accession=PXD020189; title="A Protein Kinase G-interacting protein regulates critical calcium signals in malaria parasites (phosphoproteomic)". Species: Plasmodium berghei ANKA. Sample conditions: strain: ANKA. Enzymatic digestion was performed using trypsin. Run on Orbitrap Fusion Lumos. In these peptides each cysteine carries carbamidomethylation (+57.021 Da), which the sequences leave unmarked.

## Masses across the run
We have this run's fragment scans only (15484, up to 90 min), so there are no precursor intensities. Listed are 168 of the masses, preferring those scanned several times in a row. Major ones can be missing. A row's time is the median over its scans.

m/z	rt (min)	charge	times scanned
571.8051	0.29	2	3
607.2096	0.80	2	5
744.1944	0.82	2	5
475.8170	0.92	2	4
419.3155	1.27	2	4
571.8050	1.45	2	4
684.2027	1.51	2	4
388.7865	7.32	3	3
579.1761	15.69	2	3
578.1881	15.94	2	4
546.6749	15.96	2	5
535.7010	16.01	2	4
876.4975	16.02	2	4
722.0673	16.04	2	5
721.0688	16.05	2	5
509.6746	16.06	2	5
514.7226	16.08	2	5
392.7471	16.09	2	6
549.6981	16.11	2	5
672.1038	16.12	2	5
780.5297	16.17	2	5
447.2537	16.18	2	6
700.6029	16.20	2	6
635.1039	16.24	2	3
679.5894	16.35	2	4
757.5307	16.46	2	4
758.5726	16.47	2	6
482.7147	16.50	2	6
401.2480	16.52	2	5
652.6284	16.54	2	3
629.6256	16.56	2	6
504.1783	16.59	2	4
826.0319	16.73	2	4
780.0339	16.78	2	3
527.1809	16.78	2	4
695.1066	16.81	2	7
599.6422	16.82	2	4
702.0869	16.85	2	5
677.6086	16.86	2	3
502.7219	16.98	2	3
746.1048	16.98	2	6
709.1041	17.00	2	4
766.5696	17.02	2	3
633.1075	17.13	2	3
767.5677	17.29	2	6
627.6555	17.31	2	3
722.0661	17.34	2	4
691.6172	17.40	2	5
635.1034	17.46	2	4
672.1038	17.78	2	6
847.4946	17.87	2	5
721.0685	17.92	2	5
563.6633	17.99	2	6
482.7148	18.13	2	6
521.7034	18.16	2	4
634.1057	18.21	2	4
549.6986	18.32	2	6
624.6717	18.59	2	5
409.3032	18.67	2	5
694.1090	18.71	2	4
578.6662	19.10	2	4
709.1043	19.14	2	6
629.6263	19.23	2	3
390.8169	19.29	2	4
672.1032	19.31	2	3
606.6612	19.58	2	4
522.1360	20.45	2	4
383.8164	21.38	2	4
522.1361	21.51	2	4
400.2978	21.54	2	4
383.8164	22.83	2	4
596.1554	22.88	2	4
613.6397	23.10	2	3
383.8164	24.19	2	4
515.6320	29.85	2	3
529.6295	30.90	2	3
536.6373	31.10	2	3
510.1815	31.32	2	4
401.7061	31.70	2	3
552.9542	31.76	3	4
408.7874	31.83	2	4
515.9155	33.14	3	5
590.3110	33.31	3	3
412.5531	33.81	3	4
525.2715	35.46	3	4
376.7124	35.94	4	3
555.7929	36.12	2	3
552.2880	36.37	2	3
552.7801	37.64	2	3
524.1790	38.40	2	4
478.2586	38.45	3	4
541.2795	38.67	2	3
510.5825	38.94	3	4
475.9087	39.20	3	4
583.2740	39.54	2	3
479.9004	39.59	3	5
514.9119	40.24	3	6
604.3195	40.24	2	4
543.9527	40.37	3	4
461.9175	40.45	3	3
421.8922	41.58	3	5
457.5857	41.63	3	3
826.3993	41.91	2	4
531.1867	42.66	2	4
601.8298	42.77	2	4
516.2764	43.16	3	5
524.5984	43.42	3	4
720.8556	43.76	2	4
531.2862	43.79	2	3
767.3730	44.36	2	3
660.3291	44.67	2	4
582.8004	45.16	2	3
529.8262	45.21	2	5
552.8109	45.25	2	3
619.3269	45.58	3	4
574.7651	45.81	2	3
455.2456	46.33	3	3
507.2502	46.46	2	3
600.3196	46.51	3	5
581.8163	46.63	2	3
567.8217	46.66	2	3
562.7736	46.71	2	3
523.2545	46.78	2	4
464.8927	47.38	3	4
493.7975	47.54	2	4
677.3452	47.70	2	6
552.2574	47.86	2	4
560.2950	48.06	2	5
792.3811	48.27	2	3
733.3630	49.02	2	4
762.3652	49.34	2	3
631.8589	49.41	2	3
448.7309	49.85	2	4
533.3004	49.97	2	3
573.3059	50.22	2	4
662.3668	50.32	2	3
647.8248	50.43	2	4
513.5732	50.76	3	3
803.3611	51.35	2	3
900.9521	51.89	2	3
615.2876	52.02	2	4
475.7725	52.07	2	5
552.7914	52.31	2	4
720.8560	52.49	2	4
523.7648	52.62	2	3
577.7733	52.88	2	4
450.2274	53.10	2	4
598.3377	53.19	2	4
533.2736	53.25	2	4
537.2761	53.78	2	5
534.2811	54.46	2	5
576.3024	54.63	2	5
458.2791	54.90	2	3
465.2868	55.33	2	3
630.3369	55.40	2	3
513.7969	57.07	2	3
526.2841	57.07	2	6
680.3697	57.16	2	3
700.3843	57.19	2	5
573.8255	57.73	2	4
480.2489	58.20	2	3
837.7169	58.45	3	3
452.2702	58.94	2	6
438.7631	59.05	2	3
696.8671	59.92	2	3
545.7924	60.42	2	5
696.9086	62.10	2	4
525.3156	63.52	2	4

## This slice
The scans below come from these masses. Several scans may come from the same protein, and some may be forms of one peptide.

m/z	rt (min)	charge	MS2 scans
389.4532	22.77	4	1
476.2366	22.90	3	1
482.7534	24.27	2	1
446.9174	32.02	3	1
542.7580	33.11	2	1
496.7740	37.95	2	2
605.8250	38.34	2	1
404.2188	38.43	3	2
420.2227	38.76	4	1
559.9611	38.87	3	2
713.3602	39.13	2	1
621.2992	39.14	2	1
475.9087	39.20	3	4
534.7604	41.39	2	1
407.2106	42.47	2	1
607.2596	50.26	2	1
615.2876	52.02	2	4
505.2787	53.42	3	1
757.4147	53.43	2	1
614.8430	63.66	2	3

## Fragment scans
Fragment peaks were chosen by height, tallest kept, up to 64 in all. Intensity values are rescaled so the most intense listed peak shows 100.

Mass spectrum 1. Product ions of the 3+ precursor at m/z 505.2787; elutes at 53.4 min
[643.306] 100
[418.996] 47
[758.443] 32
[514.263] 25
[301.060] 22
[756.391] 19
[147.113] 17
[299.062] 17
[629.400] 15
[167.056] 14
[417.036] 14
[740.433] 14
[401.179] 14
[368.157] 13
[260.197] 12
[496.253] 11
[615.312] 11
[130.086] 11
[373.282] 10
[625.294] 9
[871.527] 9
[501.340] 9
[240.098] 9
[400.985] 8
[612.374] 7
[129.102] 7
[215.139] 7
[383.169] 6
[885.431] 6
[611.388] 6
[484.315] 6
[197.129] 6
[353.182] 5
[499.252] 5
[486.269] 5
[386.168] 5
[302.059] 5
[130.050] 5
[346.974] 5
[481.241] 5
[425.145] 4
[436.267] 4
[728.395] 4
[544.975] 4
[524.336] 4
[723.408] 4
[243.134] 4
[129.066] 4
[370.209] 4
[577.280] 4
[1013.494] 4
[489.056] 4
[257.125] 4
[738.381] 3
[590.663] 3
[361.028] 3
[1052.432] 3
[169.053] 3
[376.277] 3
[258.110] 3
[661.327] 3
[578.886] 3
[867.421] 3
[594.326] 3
Assigned peaks: y1 +K 147.113, y2 +L 260.197, y3 +L 373.282, y4 +Q 501.340, y5 +Q 629.400, y6 +E 758.443, y7 +I 871.527, y7²⁺ 436.267, b3 +ERD 401.179, b4 +L 514.263, b5 +E 643.306, b6 +I 756.391, b7 +E 885.431, b8 +Q 1013.494, y1-H2O 129.102, y1-NH3 130.086, y4-NH3 484.315, y5-NH3 612.374, y6-H2O 740.433, b3-H2O 383.169, b4-H2O 496.253, b5-H2O 625.294, b6-H2O 738.381, b7-H2O 867.421, a4 486.269, a5 615.312, a6 728.395, LE-CO internal 215.139, EQ-H2O internal 240.098, LE internal 243.134, QQ internal 257.125, EQ internal 258.110, EQQ-H2O internal 368.157, QQL internal 370.209, EQQ internal 386.168, IEQQ internal 499.252
Sequence: ERDLEIEQQLLK [confident]

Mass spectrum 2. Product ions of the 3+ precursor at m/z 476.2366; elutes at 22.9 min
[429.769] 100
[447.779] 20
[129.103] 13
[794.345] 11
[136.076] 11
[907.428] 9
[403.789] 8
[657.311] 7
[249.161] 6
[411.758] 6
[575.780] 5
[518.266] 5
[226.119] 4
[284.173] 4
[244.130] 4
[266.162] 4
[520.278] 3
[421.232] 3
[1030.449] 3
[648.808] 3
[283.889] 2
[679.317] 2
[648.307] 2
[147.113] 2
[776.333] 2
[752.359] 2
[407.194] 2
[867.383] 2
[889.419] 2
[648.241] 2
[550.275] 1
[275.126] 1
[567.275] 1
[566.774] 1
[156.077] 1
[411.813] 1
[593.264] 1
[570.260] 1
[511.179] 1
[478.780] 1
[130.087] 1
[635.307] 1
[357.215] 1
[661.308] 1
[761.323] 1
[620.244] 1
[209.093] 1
Assigned peaks: y1 +K 147.113, y2 +H 284.173, y3 +H 421.232, y4 +E 550.275, y5 +E 679.317, y6 +D 794.345, y7 +I 907.428, y8²⁺ +K 518.266, y9²⁺ +D 575.780, y10²⁺ +Y 657.311, b4 520.278, y1-H2O 129.103, y1-NH3 130.087, y2-H2O 266.162, y5-H2O 661.308, y6-H2O 776.333, y7-H2O 889.419, y9-H2O²⁺ 566.774, y10-H2O²⁺ 648.307, a2 249.161, DKI internal 357.215, YDK internal 407.194, DEEH internal 511.179, imm Y 136.076, y9-H2O²⁺ iso1 567.275, y10-H2O²⁺ iso1 648.808
Sequence: IYDKIDEEHHK [confident]

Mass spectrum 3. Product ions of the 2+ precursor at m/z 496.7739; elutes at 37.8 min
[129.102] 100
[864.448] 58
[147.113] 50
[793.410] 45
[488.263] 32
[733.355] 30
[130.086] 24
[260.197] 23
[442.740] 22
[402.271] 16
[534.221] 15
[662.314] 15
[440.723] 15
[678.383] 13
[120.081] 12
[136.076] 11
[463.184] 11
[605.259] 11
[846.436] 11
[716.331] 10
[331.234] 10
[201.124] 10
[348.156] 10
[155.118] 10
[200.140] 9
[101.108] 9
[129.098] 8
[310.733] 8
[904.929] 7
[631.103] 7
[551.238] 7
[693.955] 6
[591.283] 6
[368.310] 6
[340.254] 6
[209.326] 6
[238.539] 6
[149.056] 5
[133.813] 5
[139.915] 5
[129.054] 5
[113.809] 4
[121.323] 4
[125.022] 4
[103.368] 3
Assigned peaks: y1 +K 147.113, y2 +L 260.197, y3 +A 331.234, y4 +A 402.271, y6 +FE 678.383, y7 +D 793.410, y8 +A 864.448, b2 +KA 200.140, b5 +DFE 591.283, b6 +A 662.314, b7 +A 733.355, b8 +L 846.436, y1-H2O 129.102, y1-NH3 130.086, b7-NH3 716.331, a1 101.108, p-NH3²⁺ 488.263, FEA internal 348.156, ADFE internal 463.184, imm F 120.081
Sequence: KADFEAALK [confident]

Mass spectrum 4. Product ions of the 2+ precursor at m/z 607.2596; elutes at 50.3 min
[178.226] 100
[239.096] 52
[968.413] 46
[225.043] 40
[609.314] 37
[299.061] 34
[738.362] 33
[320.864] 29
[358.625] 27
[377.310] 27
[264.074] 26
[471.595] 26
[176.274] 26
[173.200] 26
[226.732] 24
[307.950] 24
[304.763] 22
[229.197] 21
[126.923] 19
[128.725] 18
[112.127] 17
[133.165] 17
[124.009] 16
Assigned peaks: y4 609.314, y5 +E 738.362, y7 +DD 968.413
Sequence: SSADDEFTWR [fairly confident]

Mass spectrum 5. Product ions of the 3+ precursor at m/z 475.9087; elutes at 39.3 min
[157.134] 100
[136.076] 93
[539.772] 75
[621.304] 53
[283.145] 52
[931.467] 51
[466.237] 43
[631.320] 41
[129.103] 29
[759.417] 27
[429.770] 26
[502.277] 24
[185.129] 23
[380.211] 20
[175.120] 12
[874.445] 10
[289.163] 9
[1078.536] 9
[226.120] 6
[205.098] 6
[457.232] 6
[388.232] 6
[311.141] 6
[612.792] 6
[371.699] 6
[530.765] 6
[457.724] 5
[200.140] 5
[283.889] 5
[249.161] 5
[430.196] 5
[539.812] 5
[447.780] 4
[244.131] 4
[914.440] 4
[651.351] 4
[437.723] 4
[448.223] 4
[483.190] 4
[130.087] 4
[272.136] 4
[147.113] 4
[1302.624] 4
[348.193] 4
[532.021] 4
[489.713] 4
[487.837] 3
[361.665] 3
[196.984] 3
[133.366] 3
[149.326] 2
Assigned peaks: y1 +R 175.120, y2 +N 289.163, y3 +V 388.232, y4 +N 502.277, y5 +E 631.320, y6 +K 759.417, y6²⁺ 380.211, y7 +D 874.445, y7²⁺ 437.723, y8 +G 931.467, y8²⁺ 466.237, y9 +F 1078.536, y9²⁺ 539.772, y10²⁺ +Y 621.304, b2 +AI 185.129, b3 +Y 348.193, y2-NH3 272.136, y6-NH3²⁺ 371.699, y8-NH3 914.440, y8-H2O²⁺ 457.232, y8-NH3²⁺ 457.724, y9-H2O²⁺ 530.765, y10-NH3²⁺ 612.792, a2 157.134, FG internal 205.098, DK internal 244.131, YF-CO internal 283.145, YF internal 311.141, GDKE internal 430.196, FGDK internal 448.223, YFGD internal 483.190, imm Y 136.076
Sequence: AIYFGDKENVNR [confident]

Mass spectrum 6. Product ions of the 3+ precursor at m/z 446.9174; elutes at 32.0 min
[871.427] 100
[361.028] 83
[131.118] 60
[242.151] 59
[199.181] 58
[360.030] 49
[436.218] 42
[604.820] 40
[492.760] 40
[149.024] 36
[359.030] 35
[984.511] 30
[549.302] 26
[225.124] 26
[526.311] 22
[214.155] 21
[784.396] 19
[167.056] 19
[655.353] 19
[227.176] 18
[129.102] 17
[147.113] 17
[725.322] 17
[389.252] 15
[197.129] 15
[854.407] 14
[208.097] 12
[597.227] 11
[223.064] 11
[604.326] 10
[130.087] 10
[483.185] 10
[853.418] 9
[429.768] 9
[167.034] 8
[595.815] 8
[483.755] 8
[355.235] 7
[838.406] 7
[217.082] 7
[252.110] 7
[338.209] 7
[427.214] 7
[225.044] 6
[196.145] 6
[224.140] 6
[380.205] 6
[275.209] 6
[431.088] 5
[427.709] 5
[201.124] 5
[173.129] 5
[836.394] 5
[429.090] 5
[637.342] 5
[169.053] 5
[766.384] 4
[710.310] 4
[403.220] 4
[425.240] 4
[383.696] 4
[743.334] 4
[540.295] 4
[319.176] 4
Assigned peaks: y1 +K 147.113, y2 +K 275.209, y3 +N 389.252, y4 +H 526.311, y5 +E 655.353, y6 +E 784.396, y7 +S 871.427, y7²⁺ 436.218, y8 +L 984.511, y8²⁺ 492.760, y9²⁺ +L 549.302, b2 +LQ 242.151, b3 +L 355.235, y1-H2O 129.102, y1-NH3 130.087, y5-H2O 637.342, y5-H2O²⁺ 319.176, y6-H2O 766.384, y6-H2O²⁺ 383.696, y7-H2O 853.418, y7-NH3 854.407, y7-H2O²⁺ 427.214, y7-NH3²⁺ 427.709, y8-H2O²⁺ 483.755, y9-H2O²⁺ 540.295, y10-H2O²⁺ 604.326, y10-NH3²⁺ 604.820, b2-H2O 224.140, b2-NH3 225.124, b3-NH3 338.209, a2 214.155, LS-CO internal 173.129, LL-CO internal 199.181, LS internal 201.124, SE internal 217.082, LL internal 227.176, HN internal 252.110, HNK internal 380.205, SEEH internal 483.185
Sequence: LQLLSEEHNKK [confident]

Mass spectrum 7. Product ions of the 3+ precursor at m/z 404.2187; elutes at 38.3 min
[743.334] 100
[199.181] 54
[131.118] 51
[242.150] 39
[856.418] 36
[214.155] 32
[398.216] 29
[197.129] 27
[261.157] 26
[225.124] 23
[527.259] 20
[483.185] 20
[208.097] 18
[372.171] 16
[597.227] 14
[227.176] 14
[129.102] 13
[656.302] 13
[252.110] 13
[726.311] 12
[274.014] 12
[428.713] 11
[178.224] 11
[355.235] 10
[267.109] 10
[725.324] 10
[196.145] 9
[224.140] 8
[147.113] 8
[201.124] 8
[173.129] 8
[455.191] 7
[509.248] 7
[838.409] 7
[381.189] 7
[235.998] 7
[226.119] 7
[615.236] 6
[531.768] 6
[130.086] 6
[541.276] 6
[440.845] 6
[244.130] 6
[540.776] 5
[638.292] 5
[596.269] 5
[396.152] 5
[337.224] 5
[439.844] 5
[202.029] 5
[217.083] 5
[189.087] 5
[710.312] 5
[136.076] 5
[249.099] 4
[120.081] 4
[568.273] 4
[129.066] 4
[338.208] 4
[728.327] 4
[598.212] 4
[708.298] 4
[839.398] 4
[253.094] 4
Against scan 6, the neutral mass is about 128.10 Da lighter. The peaks in common include scan 6's b2, b3 and y1. Shifted by that mass: scan 6's y3 to 261.157 (y2 here), y4 to 398.216 (y3 here), y5 to 527.259 (y4 here), y6 to 656.302 (y5 here), y7 to 743.334 (y6 here).
Assigned peaks: y1 +K 147.113, y2 +N 261.157, y3 +H 398.216, y4 +E 527.259, y5 +E 656.302, y6 +S 743.334, y6²⁺ 372.171, y7 +L 856.418, y7²⁺ 428.713, b2 +LQ 242.150, b3 +L 355.235, y1-H2O 129.102, y1-NH3 130.086, y2-NH3 244.130, y3-NH3 381.189, y4-H2O 509.248, y5-H2O 638.292, y6-H2O 725.324, y6-NH3 726.311, y7-H2O 838.409, y7-NH3 839.398, y9-NH3²⁺ 540.776, b2-H2O 224.140, b2-NH3 225.124, b3-H2O 337.224, b3-NH3 338.208, a2 214.155, LS-CO internal 173.129, SE-CO internal 189.087, LL-CO internal 199.181, LS internal 201.124, SE internal 217.083, LL internal 227.176, EH-H2O internal 249.099, HN internal 252.110, EH internal 267.109, EEH internal 396.152, SEEH internal 483.185, y9-NH3²⁺ iso1 541.276
Sequence: LQLLSEEHNK [confident]

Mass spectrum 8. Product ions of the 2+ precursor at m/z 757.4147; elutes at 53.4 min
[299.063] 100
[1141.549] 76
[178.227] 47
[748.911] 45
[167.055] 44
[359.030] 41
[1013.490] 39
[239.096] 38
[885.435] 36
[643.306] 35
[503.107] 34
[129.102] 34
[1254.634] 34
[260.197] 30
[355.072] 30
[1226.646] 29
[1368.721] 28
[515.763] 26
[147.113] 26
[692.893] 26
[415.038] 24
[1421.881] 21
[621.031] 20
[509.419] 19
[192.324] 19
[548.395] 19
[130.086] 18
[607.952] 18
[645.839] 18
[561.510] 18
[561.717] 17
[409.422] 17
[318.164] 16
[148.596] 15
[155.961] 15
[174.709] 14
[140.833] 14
Same neutral mass as scan 1, at another charge and at about the same time. Shared peaks include scan 1's b5, b7, b8, y1 and y2.
Assigned peaks: y1 +K 147.113, y2 +L 260.197, y11²⁺ 692.893, b5 643.306, b7 +IE 885.435, b8 +Q 1013.490, b9 +Q 1141.549, b10 +L 1254.634, y1-H2O 129.102, y1-NH3 130.086, a10 1226.646
Sequence: ERDLEIEQQLLK [confident]

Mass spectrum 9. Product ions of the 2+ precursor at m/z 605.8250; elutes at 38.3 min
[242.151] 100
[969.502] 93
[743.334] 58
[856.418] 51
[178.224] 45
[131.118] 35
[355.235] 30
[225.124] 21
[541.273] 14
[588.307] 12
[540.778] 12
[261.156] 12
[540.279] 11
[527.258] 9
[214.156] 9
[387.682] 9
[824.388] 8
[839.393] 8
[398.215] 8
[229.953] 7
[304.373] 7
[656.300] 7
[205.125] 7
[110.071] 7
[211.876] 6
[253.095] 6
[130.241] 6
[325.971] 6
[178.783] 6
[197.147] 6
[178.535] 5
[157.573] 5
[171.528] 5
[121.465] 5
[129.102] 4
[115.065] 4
Same neutral mass as scan 7, at another charge and at about the same time. Shared peaks include that scan's b2, b3, y2, y3, y4, y5, y6 and y7.
Assigned peaks: y2 +NK 261.156, y3 +H 398.215, y4 +E 527.258, y5 +E 656.300, y6 +S 743.334, y7 +L 856.418, y8 +L 969.502, b2 +LQ 242.151, b3 +L 355.235, y1-H2O 129.102, y7-NH3 839.393, y9-H2O²⁺ 540.279, b2-NH3 225.124, a2 214.156, imm H 110.071, y9-H2O²⁺ iso1 540.778
Sequence: LQLLSEEHNK [confident]

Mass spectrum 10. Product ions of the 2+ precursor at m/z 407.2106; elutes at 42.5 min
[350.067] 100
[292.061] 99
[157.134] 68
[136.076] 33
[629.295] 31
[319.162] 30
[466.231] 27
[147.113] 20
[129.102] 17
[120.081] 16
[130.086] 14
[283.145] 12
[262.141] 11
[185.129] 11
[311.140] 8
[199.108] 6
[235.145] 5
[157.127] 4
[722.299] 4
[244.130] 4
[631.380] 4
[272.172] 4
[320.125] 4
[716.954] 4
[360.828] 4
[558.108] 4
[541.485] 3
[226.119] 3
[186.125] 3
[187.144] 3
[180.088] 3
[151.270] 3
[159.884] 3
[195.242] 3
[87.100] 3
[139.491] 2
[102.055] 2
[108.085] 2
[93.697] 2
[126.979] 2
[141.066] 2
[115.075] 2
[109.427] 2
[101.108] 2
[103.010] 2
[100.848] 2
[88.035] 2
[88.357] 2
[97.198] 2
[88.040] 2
Against scan 5, the neutral mass is about 612.30 Da lighter. Recurring here: scan 5's b2. Shifted by that mass: that scan's y7 to 262.141 (y2 here), y8 to 319.162 (y3 here), y9 to 466.231 (y4 here).
Assigned peaks: y1 +K 147.113, y2 +D 262.141, y3 +G 319.162, y4 +F 466.231, y5 +Y 629.295, b2 +AI 185.129, y1-H2O 129.102, y1-NH3 130.086, y2-H2O 244.130, a2 157.134, YF-CO internal 283.145, YF internal 311.140, FGD internal 320.125, imm D 88.040, imm K 101.108, imm F 120.081, imm Y 136.076
Sequence: AIYFGDK [confident]

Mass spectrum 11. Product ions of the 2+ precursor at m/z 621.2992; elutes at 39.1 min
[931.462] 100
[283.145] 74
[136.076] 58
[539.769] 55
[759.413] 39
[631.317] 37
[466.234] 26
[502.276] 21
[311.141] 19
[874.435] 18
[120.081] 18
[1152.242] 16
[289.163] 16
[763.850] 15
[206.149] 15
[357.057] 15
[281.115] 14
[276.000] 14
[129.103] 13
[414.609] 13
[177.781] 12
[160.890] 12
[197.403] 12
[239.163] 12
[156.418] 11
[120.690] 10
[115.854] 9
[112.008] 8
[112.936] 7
Compared with scan 5, the neutral mass is about 184.12 Da lighter. Recurring here: scan 5's y2, y4, y5, y6, y7, y8, y8²⁺ and y9²⁺.
Assigned peaks: y2 +NR 289.163, y4 +NV 502.276, y5 +E 631.317, y6 +K 759.413, y7 +D 874.435, y8 +G 931.462, y8²⁺ 466.234, y9²⁺ +F 539.769, b2 +YF 311.141, a2 283.145, imm F 120.081, imm Y 136.076
Sequence: YFGDKENVNR [confident]

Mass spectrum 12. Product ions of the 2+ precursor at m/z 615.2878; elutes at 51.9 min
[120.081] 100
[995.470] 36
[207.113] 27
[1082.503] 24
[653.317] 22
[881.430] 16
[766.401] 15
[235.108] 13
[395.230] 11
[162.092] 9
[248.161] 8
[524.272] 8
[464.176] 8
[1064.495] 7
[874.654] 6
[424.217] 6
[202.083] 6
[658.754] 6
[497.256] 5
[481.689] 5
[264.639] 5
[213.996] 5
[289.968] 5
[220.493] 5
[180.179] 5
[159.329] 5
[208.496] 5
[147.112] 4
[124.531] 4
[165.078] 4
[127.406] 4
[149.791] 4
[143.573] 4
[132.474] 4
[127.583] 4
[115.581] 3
Assigned peaks: y1 +K 147.112, y2 +T 248.161, y3 +F 395.230, y4 +E 524.272, y5 +E 653.317, y6 +I 766.401, y7 +D 881.430, y8 +N 995.470, y9 +S 1082.503, b2 +FS 235.108, b4 +ND 464.176, y9-H2O 1064.495, a2 207.113, SN internal 202.083, imm F 120.081
Sequence: FSNDIEEFTK [confident]

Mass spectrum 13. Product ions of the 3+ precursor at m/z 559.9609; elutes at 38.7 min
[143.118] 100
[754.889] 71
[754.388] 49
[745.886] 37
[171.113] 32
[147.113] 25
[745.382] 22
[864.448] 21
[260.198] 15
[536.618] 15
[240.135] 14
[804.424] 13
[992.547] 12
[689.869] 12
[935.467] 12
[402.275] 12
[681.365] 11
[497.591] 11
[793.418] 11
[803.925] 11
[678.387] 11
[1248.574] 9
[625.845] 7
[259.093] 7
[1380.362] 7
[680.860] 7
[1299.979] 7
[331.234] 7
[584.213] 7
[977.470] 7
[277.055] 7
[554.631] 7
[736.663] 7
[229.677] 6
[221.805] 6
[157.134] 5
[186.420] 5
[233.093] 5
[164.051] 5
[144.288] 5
Compared with scan 3, the neutral mass is about 685.33 Da heavier. The peaks in common include scan 3's y1, y2, y3, y4, y6, y7 and y8.
Assigned peaks: y1 +K 147.113, y2 +L 260.198, y3 +A 331.234, y4 +A 402.275, y6 +FE 678.387, y7 +D 793.418, y8 +A 864.448, y9 +K 992.547, y12²⁺ +EEK 689.869, y13²⁺ +E 754.388, y14²⁺ +V 803.925, b2 +AV 171.113, y12-H2O²⁺ 680.860, y13-H2O²⁺ 745.382, y13-NH3²⁺ 745.886, a2 143.118, EE internal 259.093, y12-H2O²⁺ iso1 681.365, y13²⁺ iso1 754.889, y14²⁺ iso1 804.424
Sequence: AVEEEKKADFEAALK [confident]

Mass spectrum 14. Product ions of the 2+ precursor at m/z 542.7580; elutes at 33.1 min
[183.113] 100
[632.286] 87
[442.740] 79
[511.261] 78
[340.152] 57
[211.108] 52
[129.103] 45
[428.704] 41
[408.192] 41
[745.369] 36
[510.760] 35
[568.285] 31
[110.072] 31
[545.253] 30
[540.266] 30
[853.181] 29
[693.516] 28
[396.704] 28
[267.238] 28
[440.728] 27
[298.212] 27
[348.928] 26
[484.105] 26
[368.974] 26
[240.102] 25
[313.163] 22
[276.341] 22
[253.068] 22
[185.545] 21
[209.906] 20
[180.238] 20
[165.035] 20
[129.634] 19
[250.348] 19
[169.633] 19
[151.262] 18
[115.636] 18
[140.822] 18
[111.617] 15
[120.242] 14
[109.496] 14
Assigned peaks: y3 +M[Oxidation]NK 408.192, y4 +H 545.253, y5 +S 632.286, y6 +L 745.369, b2 +[Gln->pyro-Glu]-QV 211.108, b3 +E 340.152, b5 +LS 540.266, y1-H2O 129.103, y5-CH4SO 568.285, y7-H2O²⁺ 428.704, a2 183.113, p-CH4SO²⁺ 510.760, imm H 110.072
Sequence: [Gln->pyro-Glu]-QVELSHM[Oxidation]NK [confident]

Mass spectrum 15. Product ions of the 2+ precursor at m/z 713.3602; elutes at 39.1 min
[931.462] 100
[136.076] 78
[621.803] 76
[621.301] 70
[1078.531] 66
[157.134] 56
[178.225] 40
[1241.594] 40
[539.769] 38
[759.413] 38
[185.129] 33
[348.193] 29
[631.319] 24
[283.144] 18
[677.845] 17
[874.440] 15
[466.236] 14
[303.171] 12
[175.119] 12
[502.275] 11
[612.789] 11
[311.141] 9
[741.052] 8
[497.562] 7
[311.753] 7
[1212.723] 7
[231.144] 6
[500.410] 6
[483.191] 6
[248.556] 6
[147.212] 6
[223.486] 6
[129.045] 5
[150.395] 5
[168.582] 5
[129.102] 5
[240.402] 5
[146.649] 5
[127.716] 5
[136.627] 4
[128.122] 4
The same neutral mass as scan 5, in a different charge state and at about the same time. Shared peaks include that scan's y5, y6, y7, y8, y8²⁺, y9, y9²⁺ and y10²⁺.
Assigned peaks: y1 +R 175.119, y4 +NVN 502.275, y5 +E 631.319, y6 +K 759.413, y7 +D 874.440, y8 +G 931.462, y8²⁺ 466.236, y9 +F 1078.531, y9²⁺ 539.769, y10 +Y 1241.594, y10²⁺ 621.301, y11²⁺ +I 677.845, b2 +AI 185.129, b3 +Y 348.193, y10-NH3²⁺ 612.789, a2 157.134, YF-CO internal 283.144, YF internal 311.141, YFGD internal 483.191, imm Y 136.076, y10²⁺ iso1 621.803
Sequence: AIYFGDKENVNR [confident]

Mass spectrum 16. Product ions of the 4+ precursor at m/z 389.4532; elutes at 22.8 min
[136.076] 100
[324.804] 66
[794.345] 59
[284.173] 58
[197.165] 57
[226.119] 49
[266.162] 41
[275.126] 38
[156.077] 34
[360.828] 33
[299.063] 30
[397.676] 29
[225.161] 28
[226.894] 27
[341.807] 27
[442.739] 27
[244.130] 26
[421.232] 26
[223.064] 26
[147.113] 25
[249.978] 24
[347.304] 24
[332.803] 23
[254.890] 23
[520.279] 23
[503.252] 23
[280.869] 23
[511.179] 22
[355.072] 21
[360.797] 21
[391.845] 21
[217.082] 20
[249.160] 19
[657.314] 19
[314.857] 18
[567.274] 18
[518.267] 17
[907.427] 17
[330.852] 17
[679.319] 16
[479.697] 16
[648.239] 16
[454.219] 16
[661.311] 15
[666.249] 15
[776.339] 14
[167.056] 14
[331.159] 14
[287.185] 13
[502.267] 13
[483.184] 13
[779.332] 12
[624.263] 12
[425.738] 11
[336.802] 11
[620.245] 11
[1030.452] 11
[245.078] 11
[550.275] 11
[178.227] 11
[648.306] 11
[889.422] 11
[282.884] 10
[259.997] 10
Against scan 2, the neutral mass is about 128.10 Da heavier. Recurring here: scan 2's y2, y3, y4, y5, y6, y7, y8²⁺ and y10²⁺.
Assigned peaks: y1 +K 147.113, y2 +H 284.173, y3 +H 421.232, y4 +E 550.275, y5 +E 679.319, y6 +D 794.345, y6²⁺ 397.676, y7 +I 907.427, y7²⁺ 454.219, y8²⁺ +K 518.267, y10²⁺ +YD 657.314, b4 520.279, y2-H2O 266.162, y5-H2O 661.311, y5-H2O²⁺ 331.159, y6-H2O 776.339, y7-H2O 889.422, y10-H2O²⁺ 648.306, b2-NH3 225.161, b4-H2O 502.267, b4-NH3 503.252, DEEH internal 511.179, imm Y 136.076
Sequence: KIYDKIDEEHHK [confident]

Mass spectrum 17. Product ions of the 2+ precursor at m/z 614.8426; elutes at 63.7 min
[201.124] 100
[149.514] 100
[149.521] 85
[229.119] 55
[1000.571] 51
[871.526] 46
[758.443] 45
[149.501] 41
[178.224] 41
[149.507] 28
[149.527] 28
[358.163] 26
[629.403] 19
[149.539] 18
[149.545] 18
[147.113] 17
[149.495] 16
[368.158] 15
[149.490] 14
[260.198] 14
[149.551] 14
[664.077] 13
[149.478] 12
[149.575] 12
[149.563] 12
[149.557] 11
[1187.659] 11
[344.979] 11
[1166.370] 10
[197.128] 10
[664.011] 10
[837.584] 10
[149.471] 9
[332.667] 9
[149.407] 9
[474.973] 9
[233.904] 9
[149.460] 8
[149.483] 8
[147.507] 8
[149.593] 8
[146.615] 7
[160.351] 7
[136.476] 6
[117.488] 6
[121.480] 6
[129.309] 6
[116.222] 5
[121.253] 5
Compared with scan 1, this peptide measures about 285.14 Da lighter. Shared peaks include that scan's y1, y2, y5, y6 and y7. Moved by the same mass: scan 1's b4 to 229.119 (b2 here), b5 to 358.163 (b3 here).
Assigned peaks: y1 +K 147.113, y2 +L 260.198, y5 +QQL 629.403, y6 +E 758.443, y7 +I 871.526, y8 +E 1000.571, b2 +DL 229.119, b3 +E 358.163, a2 201.124
Sequence: DLEIEQQLLK [confident]

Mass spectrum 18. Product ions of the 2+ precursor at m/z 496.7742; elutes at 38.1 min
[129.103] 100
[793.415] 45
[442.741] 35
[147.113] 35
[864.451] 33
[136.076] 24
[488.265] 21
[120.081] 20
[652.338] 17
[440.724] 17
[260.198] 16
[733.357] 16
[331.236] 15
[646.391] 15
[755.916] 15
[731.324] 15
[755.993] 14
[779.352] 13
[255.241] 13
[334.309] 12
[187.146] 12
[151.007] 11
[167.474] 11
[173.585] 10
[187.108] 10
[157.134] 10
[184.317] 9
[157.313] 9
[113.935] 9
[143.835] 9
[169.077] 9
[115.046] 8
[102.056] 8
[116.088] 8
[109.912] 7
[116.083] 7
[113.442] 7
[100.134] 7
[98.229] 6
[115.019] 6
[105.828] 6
Same precursor as scan 3 and at about the same time. The peaks in common include scan 3's b7, y1, y2, y3, y7 and y8.
Assigned peaks: y1 +K 147.113, y2 +L 260.198, y3 +A 331.236, y7 793.415, y8 +A 864.451, b7 733.357, y1-H2O 129.103, p-NH3²⁺ 488.265, imm E 102.056, imm F 120.081
Sequence: KADFEAALK [confident]

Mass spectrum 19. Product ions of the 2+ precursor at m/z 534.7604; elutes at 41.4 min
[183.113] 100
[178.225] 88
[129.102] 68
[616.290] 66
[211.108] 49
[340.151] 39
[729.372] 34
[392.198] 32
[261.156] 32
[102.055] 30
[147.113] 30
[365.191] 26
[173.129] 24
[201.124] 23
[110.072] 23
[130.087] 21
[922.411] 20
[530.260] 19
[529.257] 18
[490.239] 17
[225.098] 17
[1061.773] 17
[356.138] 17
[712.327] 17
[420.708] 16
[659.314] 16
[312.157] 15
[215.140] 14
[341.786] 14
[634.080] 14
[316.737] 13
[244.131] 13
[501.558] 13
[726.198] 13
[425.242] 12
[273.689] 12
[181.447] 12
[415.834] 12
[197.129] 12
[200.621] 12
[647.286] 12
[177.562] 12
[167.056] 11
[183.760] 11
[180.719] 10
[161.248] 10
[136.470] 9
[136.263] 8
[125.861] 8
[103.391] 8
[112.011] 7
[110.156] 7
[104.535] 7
Relative to scan 14, this peptide measures about 16.00 Da lighter. Shared peaks include that scan's b2 and b3. Shifted by that mass: scan 14's y3 to 392.198, y4 to 529.257, y5 to 616.290, y6 to 729.372.
Assigned peaks: y1 +K 147.113, y2 +N 261.156, y3 +M 392.198, y4 +H 529.257, y5 +S 616.290, y6 +L 729.372, y6²⁺ 365.191, b2 +[Gln->pyro-Glu]-QV 211.108, b3 +E 340.151, b8 922.411, y1-H2O 129.102, y1-NH3 130.087, y2-NH3 244.131, y7-H2O²⁺ 420.708, b6-H2O 659.314, a2 183.113, a3 312.157, LS-CO internal 173.129, LS internal 201.124, SH internal 225.098, SHM internal 356.138, imm E 102.055, imm H 110.072
Sequence: [Gln->pyro-Glu]-QVELSHMNK [confident]

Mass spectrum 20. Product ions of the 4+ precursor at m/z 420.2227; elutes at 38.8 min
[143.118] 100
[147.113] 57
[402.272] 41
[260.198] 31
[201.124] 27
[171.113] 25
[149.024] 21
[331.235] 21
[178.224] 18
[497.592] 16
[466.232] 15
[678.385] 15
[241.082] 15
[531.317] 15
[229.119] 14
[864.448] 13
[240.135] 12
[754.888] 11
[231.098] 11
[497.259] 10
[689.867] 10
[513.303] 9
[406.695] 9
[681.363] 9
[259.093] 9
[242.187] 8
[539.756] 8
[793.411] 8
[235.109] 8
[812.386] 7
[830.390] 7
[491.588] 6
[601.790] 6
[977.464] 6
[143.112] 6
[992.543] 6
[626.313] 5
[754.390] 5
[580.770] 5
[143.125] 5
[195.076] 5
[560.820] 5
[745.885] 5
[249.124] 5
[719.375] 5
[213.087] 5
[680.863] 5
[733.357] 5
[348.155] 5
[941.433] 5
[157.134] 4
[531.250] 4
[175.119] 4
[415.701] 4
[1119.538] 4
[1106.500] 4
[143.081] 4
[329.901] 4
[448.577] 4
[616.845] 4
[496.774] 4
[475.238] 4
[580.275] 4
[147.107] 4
Same neutral mass as scan 13, in a different charge state and at about the same time. Shared peaks include that scan's y3, y4, y6, y7, y8, y9, y12²⁺ and y13²⁺.
Assigned peaks: y1 +K 147.113, y2 +L 260.198, y3 +A 331.235, y4 +A 402.272, y5 +E 531.317, y6 +F 678.385, y7 +D 793.411, y8 +A 864.448, y9 +K 992.543, y9²⁺ 496.774, y10²⁺ +K 560.820, y12²⁺ +EE 689.867, y13²⁺ +E 754.390, b2 +AV 171.113, y2-H2O 242.187, y5-H2O 513.303, y12-H2O²⁺ 680.863, a2 143.118, AA internal 143.081, VE-CO internal 201.124, VE internal 229.119, EE-CO internal 231.098, EE-H2O internal 241.082, EE internal 259.093, FEA internal 348.155
Sequence: AVEEEKKADFEAALK [confident]

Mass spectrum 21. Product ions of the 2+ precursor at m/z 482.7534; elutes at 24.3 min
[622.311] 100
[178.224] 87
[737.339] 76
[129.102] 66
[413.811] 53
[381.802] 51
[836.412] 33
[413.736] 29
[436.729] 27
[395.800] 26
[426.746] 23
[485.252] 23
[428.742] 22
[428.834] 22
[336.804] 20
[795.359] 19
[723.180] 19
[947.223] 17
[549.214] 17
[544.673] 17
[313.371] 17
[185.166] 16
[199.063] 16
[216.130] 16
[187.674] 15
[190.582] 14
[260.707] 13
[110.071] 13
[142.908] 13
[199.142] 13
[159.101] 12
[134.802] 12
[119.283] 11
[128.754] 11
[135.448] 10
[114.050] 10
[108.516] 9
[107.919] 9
Assigned peaks: y3 +YFR 485.252, y4 +H 622.311, y5 +D 737.339, y6 +V 836.412, imm H 110.071
Sequence: KVDHYFR [confident]

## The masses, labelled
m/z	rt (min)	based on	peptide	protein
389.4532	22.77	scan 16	KIYDKIDEEHHK	Eukaryotic translation initiation factor 3 subunit A (A0A509AUK4)
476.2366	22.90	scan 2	IYDKIDEEHHK	Eukaryotic translation initiation factor 3 subunit A (A0A509AUK4)
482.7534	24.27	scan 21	KVDHYFR	Eukaryotic translation initiation factor 3 subunit A (A0A509AUK4)
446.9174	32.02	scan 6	LQLLSEEHNKK	Eukaryotic translation initiation factor 3 subunit A (A0A509AUK4)
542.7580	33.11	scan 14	[Gln->pyro-Glu]-QVELSHM[Oxidation]NK	Eukaryotic translation initiation factor 3 subunit A (A0A509AUK4)
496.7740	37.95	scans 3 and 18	KADFEAALK	Eukaryotic translation initiation factor 3 subunit A (A0A509AUK4)
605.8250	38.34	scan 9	LQLLSEEHNK	Eukaryotic translation initiation factor 3 subunit A (A0A509AUK4)
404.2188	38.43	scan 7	LQLLSEEHNK	Eukaryotic translation initiation factor 3 subunit A (A0A509AUK4)
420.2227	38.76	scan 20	AVEEEKKADFEAALK	Eukaryotic translation initiation factor 3 subunit A (A0A509AUK4)
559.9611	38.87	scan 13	AVEEEKKADFEAALK	Eukaryotic translation initiation factor 3 subunit A (A0A509AUK4)
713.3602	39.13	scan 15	AIYFGDKENVNR	Eukaryotic translation initiation factor 3 subunit A (A0A509AUK4)
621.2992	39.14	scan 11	YFGDKENVNR	Eukaryotic translation initiation factor 3 subunit A (A0A509AUK4)
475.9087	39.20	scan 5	AIYFGDKENVNR	Eukaryotic translation initiation factor 3 subunit A (A0A509AUK4)
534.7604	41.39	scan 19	[Gln->pyro-Glu]-QVELSHMNK	Eukaryotic translation initiation factor 3 subunit A (A0A509AUK4)
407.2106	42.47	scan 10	AIYFGDK	Eukaryotic translation initiation factor 3 subunit A (A0A509AUK4)
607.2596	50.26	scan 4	SSADDEFTWR	Eukaryotic translation initiation factor 3 subunit A (A0A509AUK4)
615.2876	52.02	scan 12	FSNDIEEFTK	Eukaryotic translation initiation factor 3 subunit A (A0A509AUK4)
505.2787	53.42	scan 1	ERDLEIEQQLLK	Eukaryotic translation initiation factor 3 subunit A (A0A509AUK4)
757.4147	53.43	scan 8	ERDLEIEQQLLK	Eukaryotic translation initiation factor 3 subunit A (A0A509AUK4)
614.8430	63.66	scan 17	DLEIEQQLLK	Eukaryotic translation initiation factor 3 subunit A (A0A509AUK4)

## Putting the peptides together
- Scans 1, 2, 3, 4, 5, 6, 7, 8, 9, 10, 11, 12, 13, 14, 15, 16, 17, 18, 19, 20 and 21: 15 peptides of Eukaryotic translation initiation factor 3 subunit A (PBANKA_1428700, A0A509AUK4). These scans cover residues 537-548, 634-656, 782-788, 792-800, 819-833, 841-850, 937-948 and 963-972 of its 1263 residues.